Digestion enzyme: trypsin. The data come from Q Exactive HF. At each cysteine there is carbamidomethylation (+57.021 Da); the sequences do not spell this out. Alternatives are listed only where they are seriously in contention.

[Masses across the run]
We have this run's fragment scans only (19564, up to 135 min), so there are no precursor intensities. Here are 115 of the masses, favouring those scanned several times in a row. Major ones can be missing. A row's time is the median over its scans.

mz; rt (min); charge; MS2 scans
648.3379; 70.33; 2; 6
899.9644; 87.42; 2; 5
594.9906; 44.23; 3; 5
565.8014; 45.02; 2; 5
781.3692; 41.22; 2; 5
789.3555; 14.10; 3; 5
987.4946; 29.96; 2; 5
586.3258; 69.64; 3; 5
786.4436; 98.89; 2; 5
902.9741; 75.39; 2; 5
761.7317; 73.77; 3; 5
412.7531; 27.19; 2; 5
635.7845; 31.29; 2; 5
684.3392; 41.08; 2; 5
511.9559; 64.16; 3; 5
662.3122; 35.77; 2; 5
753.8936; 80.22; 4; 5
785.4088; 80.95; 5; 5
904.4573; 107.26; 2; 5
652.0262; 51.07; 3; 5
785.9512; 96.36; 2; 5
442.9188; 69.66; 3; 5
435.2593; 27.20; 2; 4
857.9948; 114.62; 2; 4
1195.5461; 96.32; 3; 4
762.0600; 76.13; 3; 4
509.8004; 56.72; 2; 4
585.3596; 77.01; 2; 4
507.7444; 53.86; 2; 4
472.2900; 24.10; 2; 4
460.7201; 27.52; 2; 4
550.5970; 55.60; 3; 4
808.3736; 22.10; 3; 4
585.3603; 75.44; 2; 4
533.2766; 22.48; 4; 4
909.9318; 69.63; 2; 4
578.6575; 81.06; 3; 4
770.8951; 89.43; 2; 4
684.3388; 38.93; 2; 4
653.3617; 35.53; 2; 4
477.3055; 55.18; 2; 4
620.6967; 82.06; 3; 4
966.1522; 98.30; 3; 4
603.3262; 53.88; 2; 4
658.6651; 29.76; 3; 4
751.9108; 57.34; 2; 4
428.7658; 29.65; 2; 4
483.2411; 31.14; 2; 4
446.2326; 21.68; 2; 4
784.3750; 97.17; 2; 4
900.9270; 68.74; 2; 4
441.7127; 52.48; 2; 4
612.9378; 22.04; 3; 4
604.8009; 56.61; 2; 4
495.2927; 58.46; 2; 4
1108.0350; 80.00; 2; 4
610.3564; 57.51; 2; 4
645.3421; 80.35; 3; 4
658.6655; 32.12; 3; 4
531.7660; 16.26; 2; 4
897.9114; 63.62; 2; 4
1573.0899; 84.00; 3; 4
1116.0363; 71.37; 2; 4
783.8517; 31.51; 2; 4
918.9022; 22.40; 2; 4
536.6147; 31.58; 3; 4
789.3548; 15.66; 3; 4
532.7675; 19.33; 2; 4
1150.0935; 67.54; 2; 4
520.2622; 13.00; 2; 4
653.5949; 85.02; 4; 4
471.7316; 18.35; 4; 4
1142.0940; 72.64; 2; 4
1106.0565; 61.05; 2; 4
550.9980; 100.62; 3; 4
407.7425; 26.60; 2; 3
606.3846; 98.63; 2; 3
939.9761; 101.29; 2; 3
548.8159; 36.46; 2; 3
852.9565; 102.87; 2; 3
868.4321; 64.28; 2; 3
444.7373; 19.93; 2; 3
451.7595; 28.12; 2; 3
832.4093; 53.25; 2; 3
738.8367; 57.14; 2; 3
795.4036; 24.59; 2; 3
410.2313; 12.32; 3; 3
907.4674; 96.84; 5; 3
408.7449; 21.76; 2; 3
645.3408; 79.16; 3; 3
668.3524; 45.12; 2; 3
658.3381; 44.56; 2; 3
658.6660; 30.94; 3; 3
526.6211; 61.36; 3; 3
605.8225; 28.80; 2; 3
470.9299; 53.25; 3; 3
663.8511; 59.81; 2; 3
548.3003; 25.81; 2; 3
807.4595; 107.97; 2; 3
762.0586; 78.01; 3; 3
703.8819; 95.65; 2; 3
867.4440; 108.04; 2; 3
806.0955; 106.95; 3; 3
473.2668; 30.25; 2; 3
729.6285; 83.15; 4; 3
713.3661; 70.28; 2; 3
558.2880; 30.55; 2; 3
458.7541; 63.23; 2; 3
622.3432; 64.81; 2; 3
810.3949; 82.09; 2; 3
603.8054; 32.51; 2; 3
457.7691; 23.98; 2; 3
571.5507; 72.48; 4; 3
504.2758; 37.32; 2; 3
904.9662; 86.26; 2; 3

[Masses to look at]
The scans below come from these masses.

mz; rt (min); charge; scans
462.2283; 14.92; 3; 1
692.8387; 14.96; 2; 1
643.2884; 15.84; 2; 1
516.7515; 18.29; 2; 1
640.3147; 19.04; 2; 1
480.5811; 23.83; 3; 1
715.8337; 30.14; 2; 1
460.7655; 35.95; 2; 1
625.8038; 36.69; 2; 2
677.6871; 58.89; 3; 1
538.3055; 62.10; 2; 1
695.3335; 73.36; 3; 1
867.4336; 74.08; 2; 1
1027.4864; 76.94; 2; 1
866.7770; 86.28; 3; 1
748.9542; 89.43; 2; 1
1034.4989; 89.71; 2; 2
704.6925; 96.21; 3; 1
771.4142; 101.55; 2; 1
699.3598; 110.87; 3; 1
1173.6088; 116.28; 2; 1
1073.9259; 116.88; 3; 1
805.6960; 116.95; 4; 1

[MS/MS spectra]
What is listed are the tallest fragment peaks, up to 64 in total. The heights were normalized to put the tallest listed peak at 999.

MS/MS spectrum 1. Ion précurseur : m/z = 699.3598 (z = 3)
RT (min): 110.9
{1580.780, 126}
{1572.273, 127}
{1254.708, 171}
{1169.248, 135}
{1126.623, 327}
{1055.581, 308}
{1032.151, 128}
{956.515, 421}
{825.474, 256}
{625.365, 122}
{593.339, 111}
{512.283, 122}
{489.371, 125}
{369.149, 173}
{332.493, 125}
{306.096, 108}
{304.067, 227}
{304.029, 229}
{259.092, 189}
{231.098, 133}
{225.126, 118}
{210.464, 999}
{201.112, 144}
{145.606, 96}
Suggested sequence: EEINDQLQAVMSLLEHVK
Match probability: 0.90
Annotation: a_2 (231.098); b_2 (259.092); y_4 (512.283); y_5 (625.365); y_7 (825.474); y_8 (956.515); y_9 (1055.581); y_10 (1126.623); y_11 (1254.708)

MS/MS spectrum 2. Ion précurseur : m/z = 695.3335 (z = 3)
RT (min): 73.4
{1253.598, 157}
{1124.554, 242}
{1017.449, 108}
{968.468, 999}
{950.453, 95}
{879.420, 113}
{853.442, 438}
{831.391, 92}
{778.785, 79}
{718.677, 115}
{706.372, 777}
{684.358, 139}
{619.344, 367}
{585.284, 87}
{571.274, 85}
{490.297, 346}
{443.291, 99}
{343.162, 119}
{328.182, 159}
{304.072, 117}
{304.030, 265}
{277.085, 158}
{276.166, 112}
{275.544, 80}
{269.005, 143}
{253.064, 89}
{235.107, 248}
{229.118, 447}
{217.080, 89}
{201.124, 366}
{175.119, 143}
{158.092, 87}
Suggested sequence: VEVENLM(+15.99)EGVDFSETLTR
Match probability: 0.99
Annotation: y_1-NH3 (158.092); y_1 (175.119); a_2 (201.124); internal SE (217.080); b_2 (229.118); internal FS (235.107); y_2 (276.166); internal M(+15.99)E (277.085); b_3 (328.182); internal VEN (343.162); y_4 (490.297); b_5 (571.274); y_5 (619.344); b_6 (684.358); y_6 (706.372); b_7 (831.391); y_7 (853.442); y_8-H2O (950.453); y_8 (968.468); b_9 (1017.449); y_10 (1124.554); y_11 (1253.598)

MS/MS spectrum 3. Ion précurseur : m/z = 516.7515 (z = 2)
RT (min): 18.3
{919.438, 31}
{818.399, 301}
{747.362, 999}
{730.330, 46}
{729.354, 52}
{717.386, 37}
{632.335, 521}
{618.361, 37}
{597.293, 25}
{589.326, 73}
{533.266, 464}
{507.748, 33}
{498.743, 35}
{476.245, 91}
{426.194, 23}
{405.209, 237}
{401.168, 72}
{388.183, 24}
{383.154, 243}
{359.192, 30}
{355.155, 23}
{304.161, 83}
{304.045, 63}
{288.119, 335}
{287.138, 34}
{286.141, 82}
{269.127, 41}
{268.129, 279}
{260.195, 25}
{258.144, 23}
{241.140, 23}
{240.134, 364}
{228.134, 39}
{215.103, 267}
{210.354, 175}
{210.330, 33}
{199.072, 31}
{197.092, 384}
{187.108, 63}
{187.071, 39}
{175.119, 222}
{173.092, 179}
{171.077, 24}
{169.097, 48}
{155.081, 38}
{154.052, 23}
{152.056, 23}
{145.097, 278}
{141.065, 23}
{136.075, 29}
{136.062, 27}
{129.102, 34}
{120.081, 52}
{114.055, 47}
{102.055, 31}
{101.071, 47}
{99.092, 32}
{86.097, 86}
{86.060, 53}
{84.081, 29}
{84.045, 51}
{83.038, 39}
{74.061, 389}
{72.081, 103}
Suggested sequence: (+42.01)-ATADVQTER
Match probability: 0.99
Annotation: V immonium (72.081); T immonium (74.061); E-H2O immonium (84.045); a_1 (86.060); Q immonium (101.071); E immonium (102.055); b_1 (114.055); internal TA-CO (145.097); internal TA-H2O (155.081); internal TA (173.092); y_1 (175.119); internal AD (187.071); a_2 (187.108); b_2-H2O (197.092); b_2 (215.103); internal VQ (228.134); a_3 (258.144); b_3-H2O (268.129); b_3 (286.141); y_2-NH3 (287.138); internal TAD (288.119); y_2 (304.161); b_4-H2O (383.154); y_3-NH3 (388.183); b_4 (401.168); y_3 (405.209); p-H2O²⁺ (507.748); y_4 (533.266); y_5 (632.335); y_6-NH3 (730.330); y_6 (747.362); y_7 (818.399)

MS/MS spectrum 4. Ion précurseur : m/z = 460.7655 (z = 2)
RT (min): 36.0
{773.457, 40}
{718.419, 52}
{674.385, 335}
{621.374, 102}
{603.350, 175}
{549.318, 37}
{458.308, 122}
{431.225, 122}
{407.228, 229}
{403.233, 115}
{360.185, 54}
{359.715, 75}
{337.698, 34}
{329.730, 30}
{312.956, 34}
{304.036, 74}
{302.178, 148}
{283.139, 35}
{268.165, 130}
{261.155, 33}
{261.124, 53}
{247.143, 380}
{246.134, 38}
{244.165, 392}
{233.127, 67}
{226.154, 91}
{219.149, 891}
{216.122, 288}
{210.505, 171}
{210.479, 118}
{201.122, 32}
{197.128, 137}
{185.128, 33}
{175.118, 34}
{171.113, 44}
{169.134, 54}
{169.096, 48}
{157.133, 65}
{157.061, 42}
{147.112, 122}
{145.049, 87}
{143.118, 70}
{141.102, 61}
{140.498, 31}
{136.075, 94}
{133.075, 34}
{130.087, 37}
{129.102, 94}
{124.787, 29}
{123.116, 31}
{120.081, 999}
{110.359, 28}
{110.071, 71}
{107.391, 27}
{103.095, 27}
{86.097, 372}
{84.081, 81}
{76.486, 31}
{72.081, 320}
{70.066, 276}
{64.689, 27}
Suggested sequence: FVAPVYPK
Match probability: 0.99
Annotation: P immonium (70.066); V immonium (72.081); K-NH3 immonium (84.081); F immonium (120.081); y_1-H2O (129.102); y_1-NH3 (130.087); Y immonium (136.075); internal AP-CO (141.102); internal VA-CO (143.118); y_1 (147.112); internal AP (169.096); internal PV-CO (169.134); internal VA (171.113); internal PV (197.128); a_2 (219.149); y_2-H2O (226.154); internal YP-CO (233.127); y_2 (244.165); b_2 (247.143); internal YP (261.124); internal VAP (268.165); y_5²⁺ (302.178); y_6²⁺ (337.698); y_3 (407.228); internal APVY (431.225); y_5 (603.350); y_6 (674.385); y_7 (773.457)

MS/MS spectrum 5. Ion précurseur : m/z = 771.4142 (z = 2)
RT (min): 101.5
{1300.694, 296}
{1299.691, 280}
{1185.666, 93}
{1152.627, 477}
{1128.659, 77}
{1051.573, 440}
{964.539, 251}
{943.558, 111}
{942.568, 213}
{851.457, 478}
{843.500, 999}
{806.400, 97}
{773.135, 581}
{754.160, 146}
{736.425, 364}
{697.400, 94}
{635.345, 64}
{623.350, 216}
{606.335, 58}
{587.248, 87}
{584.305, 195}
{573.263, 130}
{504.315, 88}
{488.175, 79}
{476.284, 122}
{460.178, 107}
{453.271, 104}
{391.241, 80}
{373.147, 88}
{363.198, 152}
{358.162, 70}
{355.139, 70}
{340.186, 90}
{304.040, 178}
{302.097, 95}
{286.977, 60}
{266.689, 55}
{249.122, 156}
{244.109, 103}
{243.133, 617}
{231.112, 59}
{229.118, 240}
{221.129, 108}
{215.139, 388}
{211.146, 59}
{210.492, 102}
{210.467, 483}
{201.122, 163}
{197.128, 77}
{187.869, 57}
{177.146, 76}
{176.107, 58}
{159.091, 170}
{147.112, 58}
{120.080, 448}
Suggested sequence: LEFTSLDLFLSTR
Match probability: 0.99
Annotation: F immonium (120.080); internal SL (201.122); a_2 (215.139); internal FT-CO (221.129); internal LD (229.118); internal FT-H2O (231.112); b_2 (243.133); internal FT (249.122); y_3 (363.198); y_4 (476.284); y_5 (623.350); y_6 (736.425); b_7 (806.400); y_7 (851.457); y_8 (964.539); y_9 (1051.573); y_10 (1152.627); y_11 (1299.691); y_11 13C (1300.694)

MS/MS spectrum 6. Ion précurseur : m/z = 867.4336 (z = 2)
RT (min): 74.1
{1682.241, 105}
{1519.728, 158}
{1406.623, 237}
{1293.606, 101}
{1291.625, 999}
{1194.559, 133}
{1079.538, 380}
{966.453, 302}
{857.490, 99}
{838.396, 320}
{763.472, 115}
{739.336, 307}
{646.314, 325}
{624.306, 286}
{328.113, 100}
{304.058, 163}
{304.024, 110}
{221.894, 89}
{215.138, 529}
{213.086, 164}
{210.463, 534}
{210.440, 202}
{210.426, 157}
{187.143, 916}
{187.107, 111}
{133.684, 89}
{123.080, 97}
Suggested sequence: TLLDPDLQVDSFAGSR
Match probability: 0.90
Annotation: a_2 (187.143); internal DP (213.086); b_2 (215.138); internal DPD (328.113); y_6 (624.306); y_12²⁺ (646.314); y_7 (739.336); y_8 (838.396); y_9 (966.453); y_10 (1079.538); y_11 (1194.559); y_12 (1291.625); y_13 (1406.623); y_14 (1519.728)

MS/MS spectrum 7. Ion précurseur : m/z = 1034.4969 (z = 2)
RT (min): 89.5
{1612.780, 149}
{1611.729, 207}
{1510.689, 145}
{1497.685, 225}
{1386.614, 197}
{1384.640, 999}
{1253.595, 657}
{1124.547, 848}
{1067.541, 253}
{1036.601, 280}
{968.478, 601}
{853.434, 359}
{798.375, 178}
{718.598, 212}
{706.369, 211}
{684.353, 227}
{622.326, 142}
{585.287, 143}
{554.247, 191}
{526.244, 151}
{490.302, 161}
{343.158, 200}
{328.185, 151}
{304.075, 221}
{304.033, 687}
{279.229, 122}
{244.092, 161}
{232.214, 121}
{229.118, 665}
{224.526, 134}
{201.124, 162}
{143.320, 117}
Against scan 2, this peptide measures about 16.00 Da lighter. The peaks in common include scan 2's b_3, b_6, y_4, y_6, y_7, y_8, y_10 and y_11.
Suggested sequence: VEVENLMEGVDFSETLTR
Match probability: 0.99
Annotation: a_2 (201.124); b_2 (229.118); internal EN (244.092); b_3 (328.185); internal VEN (343.158); y_4 (490.302); b_5-NH3 (554.247); b_6 (684.353); y_6 (706.369); b_7-NH3 (798.375); y_7 (853.434); y_8 (968.478); y_9 (1067.541); y_10 (1124.547); y_11 (1253.595); y_12 (1384.640)

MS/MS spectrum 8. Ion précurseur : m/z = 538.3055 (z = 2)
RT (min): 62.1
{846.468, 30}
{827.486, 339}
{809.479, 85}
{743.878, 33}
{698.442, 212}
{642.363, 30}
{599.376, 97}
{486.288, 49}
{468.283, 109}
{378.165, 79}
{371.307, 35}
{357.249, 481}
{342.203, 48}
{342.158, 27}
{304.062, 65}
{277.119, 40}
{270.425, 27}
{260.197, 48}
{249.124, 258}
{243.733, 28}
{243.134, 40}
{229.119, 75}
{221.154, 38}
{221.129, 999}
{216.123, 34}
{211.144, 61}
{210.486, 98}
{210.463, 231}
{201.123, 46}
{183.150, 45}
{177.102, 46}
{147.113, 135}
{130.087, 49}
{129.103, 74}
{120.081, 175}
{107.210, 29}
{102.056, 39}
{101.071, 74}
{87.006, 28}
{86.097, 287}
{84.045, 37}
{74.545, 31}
Suggested sequence: TFEVLEPLK
Match probability: 0.99
Annotation: E-H2O immonium (84.045); L/I immonium (86.097); E immonium (102.056); F immonium (120.081); y_1-H2O (129.103); y_1-NH3 (130.087); y_1 (147.113); internal PL-CO (183.150); internal EV-CO (201.123); internal PL (211.144); a_2 (221.129); internal EV (229.119); internal LE (243.134); b_2 (249.124); y_2 (260.197); internal FE (277.119); internal EVL (342.203); y_3 (357.249); b_3 (378.165); y_4-H2O (468.283); y_4 (486.288); y_5 (599.376); y_6 (698.442); y_7-H2O (809.479); y_7 (827.486)

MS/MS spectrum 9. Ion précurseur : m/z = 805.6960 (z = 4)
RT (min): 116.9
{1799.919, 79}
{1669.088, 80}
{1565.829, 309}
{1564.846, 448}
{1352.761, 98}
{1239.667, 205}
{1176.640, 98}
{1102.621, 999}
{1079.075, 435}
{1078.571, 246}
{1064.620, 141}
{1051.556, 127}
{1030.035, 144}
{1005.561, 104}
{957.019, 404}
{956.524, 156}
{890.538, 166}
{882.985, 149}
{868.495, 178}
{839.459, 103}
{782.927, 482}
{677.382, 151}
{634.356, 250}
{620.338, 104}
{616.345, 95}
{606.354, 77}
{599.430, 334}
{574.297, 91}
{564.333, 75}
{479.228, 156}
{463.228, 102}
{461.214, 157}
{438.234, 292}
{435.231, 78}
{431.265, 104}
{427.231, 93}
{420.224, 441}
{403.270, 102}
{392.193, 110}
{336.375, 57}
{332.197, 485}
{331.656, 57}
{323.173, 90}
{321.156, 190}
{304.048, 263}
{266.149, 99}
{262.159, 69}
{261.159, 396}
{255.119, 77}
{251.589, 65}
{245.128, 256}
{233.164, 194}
Suggested sequence: FIAVPGPSVPVPFFSLPDIHPDQVVYILR
Match probability: 0.99
Annotation: a_2 (233.164); internal PF (245.128); b_2 (261.159); b_3 (332.197); internal PFF (392.193); a_4 (403.270); b_4 (431.265); internal PGPSV (438.234); internal PDIH (463.228); internal PFFS (479.228); y_10²⁺ (620.338); y_13²⁺ (782.927); y_14²⁺ (839.459); b_9 (868.495); y_15²⁺ (882.985); y_7 (890.538); y_16²⁺ (956.524); y_8 (1005.561); y_17²⁺ (1030.035); b_11 (1064.620); y_18²⁺ (1078.571); y_18²⁺ 13C (1079.075); y_9 (1102.621); y_20²⁺ (1176.640); y_10 (1239.667); y_11 (1352.761); y_13 (1564.846)

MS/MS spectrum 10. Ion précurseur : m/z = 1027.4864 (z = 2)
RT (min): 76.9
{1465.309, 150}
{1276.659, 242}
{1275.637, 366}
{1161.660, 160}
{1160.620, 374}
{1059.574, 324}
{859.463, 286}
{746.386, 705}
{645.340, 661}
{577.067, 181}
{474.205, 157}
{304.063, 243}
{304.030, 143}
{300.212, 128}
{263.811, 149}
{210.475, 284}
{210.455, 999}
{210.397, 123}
Suggested sequence: GAGAGGM(+15.99)NFDTSLITPEMLR
Match probability: 0.90
Annotation: y_5 (645.340); y_6 (746.386); y_7 (859.463); y_9 (1059.574); y_10 (1160.620); y_11 (1275.637)

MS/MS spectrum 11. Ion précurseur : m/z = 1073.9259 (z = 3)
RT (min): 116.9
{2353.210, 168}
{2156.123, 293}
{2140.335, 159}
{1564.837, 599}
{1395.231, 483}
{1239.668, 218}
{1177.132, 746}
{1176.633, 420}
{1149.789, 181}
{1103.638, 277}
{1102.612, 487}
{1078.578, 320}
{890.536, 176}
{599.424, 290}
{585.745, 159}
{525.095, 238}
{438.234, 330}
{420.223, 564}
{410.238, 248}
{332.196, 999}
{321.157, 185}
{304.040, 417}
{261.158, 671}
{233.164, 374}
Same neutral mass as scan 9, in a different charge state and at about the same time. Recurring here: that scan's b_2, b_3, y_7, y_9, y_10, y_13, y_18²⁺ and y_20²⁺.
Suggested sequence: FIAVPGPSVPVPFFSLPDIHPDQVVYILR
Match probability: 0.90
Annotation: a_2 (233.164); b_2 (261.158); b_3 (332.196); internal PGPSV (438.234); y_7 (890.536); y_18²⁺ (1078.578); y_9 (1102.612); y_20²⁺ (1176.633); y_20²⁺ 13C (1177.132); y_10 (1239.668); y_25²⁺ (1395.231); y_13 (1564.837); y_18 (2156.123)

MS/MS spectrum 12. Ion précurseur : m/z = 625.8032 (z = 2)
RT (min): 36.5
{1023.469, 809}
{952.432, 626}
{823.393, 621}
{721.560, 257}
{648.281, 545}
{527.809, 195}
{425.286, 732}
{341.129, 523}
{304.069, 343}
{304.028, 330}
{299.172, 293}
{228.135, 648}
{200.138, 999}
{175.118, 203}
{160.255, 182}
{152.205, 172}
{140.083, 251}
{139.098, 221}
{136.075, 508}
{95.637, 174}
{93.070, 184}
Suggested sequence: NLAEGESVEFR
Match probability: 0.90
Annotation: y_1 (175.118); a_2 (200.138); b_2 (228.135); b_3 (299.172); y_7 (823.393); y_8 (952.432); y_9 (1023.469)

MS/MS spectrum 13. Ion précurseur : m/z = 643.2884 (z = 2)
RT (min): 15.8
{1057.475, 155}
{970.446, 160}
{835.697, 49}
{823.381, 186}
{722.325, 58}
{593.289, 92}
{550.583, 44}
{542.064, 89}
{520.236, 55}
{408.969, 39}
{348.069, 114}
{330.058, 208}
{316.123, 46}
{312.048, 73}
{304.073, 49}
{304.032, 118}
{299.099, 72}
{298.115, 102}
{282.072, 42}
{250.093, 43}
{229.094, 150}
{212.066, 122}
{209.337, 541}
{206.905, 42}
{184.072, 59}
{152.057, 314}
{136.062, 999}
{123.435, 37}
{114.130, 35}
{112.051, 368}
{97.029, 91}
Suggested sequence: NNSFTEETTSR
Match probability: 0.99
Annotation: b_2-NH3 (212.066); b_2 (229.094); b_3-H2O (298.115); b_3-NH3 (299.099); b_3 (316.123); y_9-H2O²⁺ (520.236); y_5 (593.289); y_6 (722.325); y_7 (823.381); y_8 (970.446); y_9 (1057.475)

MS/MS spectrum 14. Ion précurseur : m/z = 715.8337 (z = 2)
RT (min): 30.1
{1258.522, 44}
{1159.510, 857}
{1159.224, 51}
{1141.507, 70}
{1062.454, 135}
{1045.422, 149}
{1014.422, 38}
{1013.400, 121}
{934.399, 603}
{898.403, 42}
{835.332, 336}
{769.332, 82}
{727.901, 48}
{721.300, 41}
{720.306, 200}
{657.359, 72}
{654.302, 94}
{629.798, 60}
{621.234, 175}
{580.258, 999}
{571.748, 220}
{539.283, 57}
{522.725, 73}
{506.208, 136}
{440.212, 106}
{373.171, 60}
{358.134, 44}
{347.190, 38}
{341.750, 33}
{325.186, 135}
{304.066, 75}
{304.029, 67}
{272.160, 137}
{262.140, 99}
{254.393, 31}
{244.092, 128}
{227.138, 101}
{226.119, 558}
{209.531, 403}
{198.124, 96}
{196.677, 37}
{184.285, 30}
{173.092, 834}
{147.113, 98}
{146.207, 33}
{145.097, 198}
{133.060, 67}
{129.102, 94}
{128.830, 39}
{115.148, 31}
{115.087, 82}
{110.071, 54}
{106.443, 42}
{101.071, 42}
Suggested sequence: TAVPQVDVDDEDK
Match probability: 0.99
Annotation: Q immonium (101.071); y_1-H2O (129.102); a_2 (145.097); y_1 (147.113); b_2 (173.092); internal PQ-CO (198.124); internal PQ (226.119); y_2 (262.140); b_3 (272.160); internal VPQ (325.186); y_3-H2O (373.171); internal PQVD (440.212); y_4 (506.208); y_9-H2O²⁺ (522.725); internal PQVDV (539.283); y_10-NH3²⁺ (571.748); y_10²⁺ (580.258); y_5 (621.234); y_11²⁺ (629.798); y_6 (720.306); y_7 (835.332); y_8 (934.399); y_9-NH3 (1045.422); y_9 (1062.454); y_10-H2O (1141.507); y_10 (1159.510)

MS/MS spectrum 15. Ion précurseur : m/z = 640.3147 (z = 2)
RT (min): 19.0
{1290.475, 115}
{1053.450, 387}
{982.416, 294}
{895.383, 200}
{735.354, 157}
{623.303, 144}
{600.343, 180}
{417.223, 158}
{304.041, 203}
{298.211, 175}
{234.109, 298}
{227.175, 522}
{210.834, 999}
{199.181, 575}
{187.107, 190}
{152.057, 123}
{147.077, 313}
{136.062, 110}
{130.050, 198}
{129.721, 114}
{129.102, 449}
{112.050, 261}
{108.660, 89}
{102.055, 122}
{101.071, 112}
Suggested sequence: LLASCSEDGTVK
Match probability: 0.90
Annotation: E immonium (102.055); y_1-H2O (129.102); a_2 (199.181); b_2 (227.175); b_3 (298.211); y_7 (735.354); y_8 (895.383); y_9 (982.416); y_10 (1053.450)

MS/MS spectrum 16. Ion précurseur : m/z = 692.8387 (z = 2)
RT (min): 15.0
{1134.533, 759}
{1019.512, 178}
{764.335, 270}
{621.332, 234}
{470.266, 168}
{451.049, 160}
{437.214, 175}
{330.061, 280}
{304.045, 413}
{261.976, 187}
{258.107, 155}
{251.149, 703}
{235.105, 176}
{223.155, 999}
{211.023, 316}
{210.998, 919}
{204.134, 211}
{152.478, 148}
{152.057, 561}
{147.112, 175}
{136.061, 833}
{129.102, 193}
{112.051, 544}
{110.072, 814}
Suggested sequence: HIDAALSEENTGK
Match probability: 0.99
Annotation: H immonium (110.072); y_1-H2O (129.102); y_1 (147.112); y_2 (204.134); a_2 (223.155); b_2 (251.149); internal DAA (258.107); b_4 (437.214); b_6 (621.332); y_7 (764.335); y_10 (1019.512); y_11 (1134.533)

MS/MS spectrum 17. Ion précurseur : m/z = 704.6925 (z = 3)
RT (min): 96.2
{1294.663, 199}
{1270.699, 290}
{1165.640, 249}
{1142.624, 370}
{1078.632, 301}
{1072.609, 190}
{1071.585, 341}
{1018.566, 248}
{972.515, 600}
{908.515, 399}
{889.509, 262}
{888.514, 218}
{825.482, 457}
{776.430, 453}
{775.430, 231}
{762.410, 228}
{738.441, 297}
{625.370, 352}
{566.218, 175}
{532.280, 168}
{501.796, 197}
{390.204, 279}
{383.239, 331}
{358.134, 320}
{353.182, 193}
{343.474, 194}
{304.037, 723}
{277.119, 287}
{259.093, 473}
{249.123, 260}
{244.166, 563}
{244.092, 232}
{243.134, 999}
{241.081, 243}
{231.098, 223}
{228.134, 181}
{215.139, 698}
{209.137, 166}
Compared with scan 1, this peptide measures about 16.00 Da heavier. Shared peaks include that scan's b_2, y_5 and y_7. Moved by the same mass: that scan's y_8 to 972.515, y_9 to 1071.585, y_10 to 1142.624.
Suggested sequence: EEINDQLQAVM(+15.99)SLLEHVK
Match probability: 0.99
Annotation: a_2 (231.098); b_2-H2O (241.081); b_2 (259.093); internal NDQ (358.134); y_3 (383.239); y_5 (625.370); y_6 (738.441); y_7 (825.482); y_8-CH4SO (908.515); y_8 (972.515); y_9 (1071.585); y_10-CH4SO (1078.632); y_10 (1142.624)

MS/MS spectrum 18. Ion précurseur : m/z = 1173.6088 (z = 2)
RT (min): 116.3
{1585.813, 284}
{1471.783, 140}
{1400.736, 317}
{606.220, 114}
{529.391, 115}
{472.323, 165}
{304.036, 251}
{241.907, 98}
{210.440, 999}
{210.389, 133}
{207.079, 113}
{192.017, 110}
Suggested sequence: QLYDAAVNAPQDAIAAFDAILR
Match probability: 0.60
Annotation: y_4 (472.323); y_13 (1400.736); y_14 (1471.783); y_15 (1585.813)

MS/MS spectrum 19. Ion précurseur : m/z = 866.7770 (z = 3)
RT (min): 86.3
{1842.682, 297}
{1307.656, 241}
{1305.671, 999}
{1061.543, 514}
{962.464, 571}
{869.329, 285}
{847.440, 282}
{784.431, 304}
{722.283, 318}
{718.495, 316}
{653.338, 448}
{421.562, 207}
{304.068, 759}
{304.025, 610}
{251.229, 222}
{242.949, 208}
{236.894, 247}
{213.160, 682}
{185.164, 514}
Suggested sequence: VLVPYM(+15.99)GGAEFLPFVDAGEESVKK
Match probability: 0.60
Annotation: a_2 (185.164); b_2 (213.160); y_12²⁺ (653.338); y_8 (847.440); y_9 (962.464); y_10 (1061.543); y_12 (1305.671)

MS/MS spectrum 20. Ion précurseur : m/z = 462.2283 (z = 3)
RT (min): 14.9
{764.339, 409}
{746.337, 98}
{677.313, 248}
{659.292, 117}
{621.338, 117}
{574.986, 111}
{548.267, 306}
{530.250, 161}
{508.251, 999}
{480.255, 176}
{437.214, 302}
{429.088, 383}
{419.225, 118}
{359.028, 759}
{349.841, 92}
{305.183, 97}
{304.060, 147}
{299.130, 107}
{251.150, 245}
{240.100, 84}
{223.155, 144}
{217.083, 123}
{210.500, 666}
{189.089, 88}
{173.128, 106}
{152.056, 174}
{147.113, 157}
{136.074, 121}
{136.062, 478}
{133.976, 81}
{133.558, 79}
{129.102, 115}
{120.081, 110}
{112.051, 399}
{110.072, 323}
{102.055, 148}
The same neutral mass as scan 16, at another charge and at about the same time. The peaks in common include that scan's b_2, b_4, b_6, y_1 and y_7.
Suggested sequence: HIDAALSEENTGK
Match probability: 0.99
Annotation: E immonium (102.055); H immonium (110.072); y_1-H2O (129.102); y_1 (147.113); internal SE-CO (189.089); internal SE (217.083); a_2 (223.155); b_2 (251.150); y_3 (305.183); y_4 (419.225); b_4 (437.214); a_5 (480.255); b_5 (508.251); y_5-H2O (530.250); y_5 (548.267); b_6 (621.338); y_6-H2O (659.292); y_6 (677.313); y_7-H2O (746.337); y_7 (764.339)

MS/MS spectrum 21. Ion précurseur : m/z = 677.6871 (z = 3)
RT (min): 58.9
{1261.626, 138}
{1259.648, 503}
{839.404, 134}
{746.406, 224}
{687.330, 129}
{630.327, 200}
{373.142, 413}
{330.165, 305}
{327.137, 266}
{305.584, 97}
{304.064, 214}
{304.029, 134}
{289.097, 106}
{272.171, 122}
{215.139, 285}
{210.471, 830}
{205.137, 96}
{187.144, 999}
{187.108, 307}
Suggested sequence: no peptide assigned

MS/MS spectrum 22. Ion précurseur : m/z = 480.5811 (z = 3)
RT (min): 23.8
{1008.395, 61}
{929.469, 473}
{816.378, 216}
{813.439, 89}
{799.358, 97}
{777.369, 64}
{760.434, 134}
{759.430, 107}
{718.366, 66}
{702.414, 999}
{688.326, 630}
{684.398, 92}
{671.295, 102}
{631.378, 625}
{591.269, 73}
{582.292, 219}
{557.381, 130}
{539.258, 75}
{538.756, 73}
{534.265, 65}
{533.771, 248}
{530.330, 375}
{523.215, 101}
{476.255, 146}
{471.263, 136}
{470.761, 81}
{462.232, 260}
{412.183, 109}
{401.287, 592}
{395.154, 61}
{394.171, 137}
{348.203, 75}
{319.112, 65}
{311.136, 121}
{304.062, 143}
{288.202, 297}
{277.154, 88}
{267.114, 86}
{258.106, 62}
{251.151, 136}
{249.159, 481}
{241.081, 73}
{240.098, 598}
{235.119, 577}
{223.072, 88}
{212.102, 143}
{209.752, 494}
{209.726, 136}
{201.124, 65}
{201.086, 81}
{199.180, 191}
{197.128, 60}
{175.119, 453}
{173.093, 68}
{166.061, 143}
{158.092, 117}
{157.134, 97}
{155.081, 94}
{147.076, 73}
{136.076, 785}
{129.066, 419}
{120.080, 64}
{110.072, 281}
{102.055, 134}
Suggested sequence: IYPHLQPESAER
Match probability: 0.99
Annotation: E immonium (102.055); H immonium (110.072); Y immonium (136.076); y_1-NH3 (158.092); y_1 (175.119); a_2 (249.159); b_2 (277.154); internal PHL (348.203); y_4 (462.232); y_9²⁺ (533.771); y_10²⁺ (582.292); y_5 (591.269); y_6-NH3 (671.295); y_6 (688.326); y_7-NH3 (799.358); y_7 (816.378); y_8 (929.469)

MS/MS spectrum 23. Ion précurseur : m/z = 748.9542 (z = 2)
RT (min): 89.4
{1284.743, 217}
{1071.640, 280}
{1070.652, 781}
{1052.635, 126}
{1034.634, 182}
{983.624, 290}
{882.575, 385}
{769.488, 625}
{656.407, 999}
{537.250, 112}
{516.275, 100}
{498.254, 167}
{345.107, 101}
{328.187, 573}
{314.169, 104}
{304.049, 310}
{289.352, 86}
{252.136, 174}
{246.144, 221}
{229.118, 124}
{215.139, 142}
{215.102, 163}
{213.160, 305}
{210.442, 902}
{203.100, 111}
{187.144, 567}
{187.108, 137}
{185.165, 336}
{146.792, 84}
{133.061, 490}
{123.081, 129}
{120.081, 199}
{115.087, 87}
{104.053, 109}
Suggested sequence: LVDVSTLIPTAIVR
Match probability: 0.99
Annotation: a_2 (185.165); internal VS (187.108); internal TL-CO (187.144); b_2 (213.160); internal VD (215.102); internal TL (215.139); internal VDV (314.169); b_3 (328.187); y_6 (656.407); y_7 (769.488); y_8 (882.575); y_9 (983.624); y_10-H2O (1052.635); y_10 (1070.652); y_12 (1284.743)

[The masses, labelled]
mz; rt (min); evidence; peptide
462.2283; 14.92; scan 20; HIDAALSEENTGK
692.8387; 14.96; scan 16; HIDAALSEENTGK
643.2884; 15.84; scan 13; NNSFTEETTSR
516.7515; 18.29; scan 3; (+42.01)-ATADVQTER
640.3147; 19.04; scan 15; LLASCSEDGTVK
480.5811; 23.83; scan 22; IYPHLQPESAER
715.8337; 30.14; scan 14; TAVPQVDVDDEDK
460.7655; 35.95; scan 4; FVAPVYPK
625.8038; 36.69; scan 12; NLAEGESVEFR
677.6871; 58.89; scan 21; no label
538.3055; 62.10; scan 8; TFEVLEPLK
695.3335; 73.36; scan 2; VEVENLM(+15.99)EGVDFSETLTR
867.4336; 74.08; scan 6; TLLDPDLQVDSFAGSR
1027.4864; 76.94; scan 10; GAGAGGM(+15.99)NFDTSLITPEMLR
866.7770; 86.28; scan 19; VLVPYM(+15.99)GGAEFLPFVDAGEESVKK (uncertain)
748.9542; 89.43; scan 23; LVDVSTLIPTAIVR
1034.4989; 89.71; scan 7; VEVENLMEGVDFSETLTR
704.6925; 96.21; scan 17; EEINDQLQAVM(+15.99)SLLEHVK
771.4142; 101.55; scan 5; LEFTSLDLFLSTR
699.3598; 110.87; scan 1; EEINDQLQAVMSLLEHVK
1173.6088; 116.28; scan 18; QLYDAAVNAPQDAIAAFDAILR (uncertain)
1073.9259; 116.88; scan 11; FIAVPGPSVPVPFFSLPDIHPDQVVYILR
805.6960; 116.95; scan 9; FIAVPGPSVPVPFFSLPDIHPDQVVYILR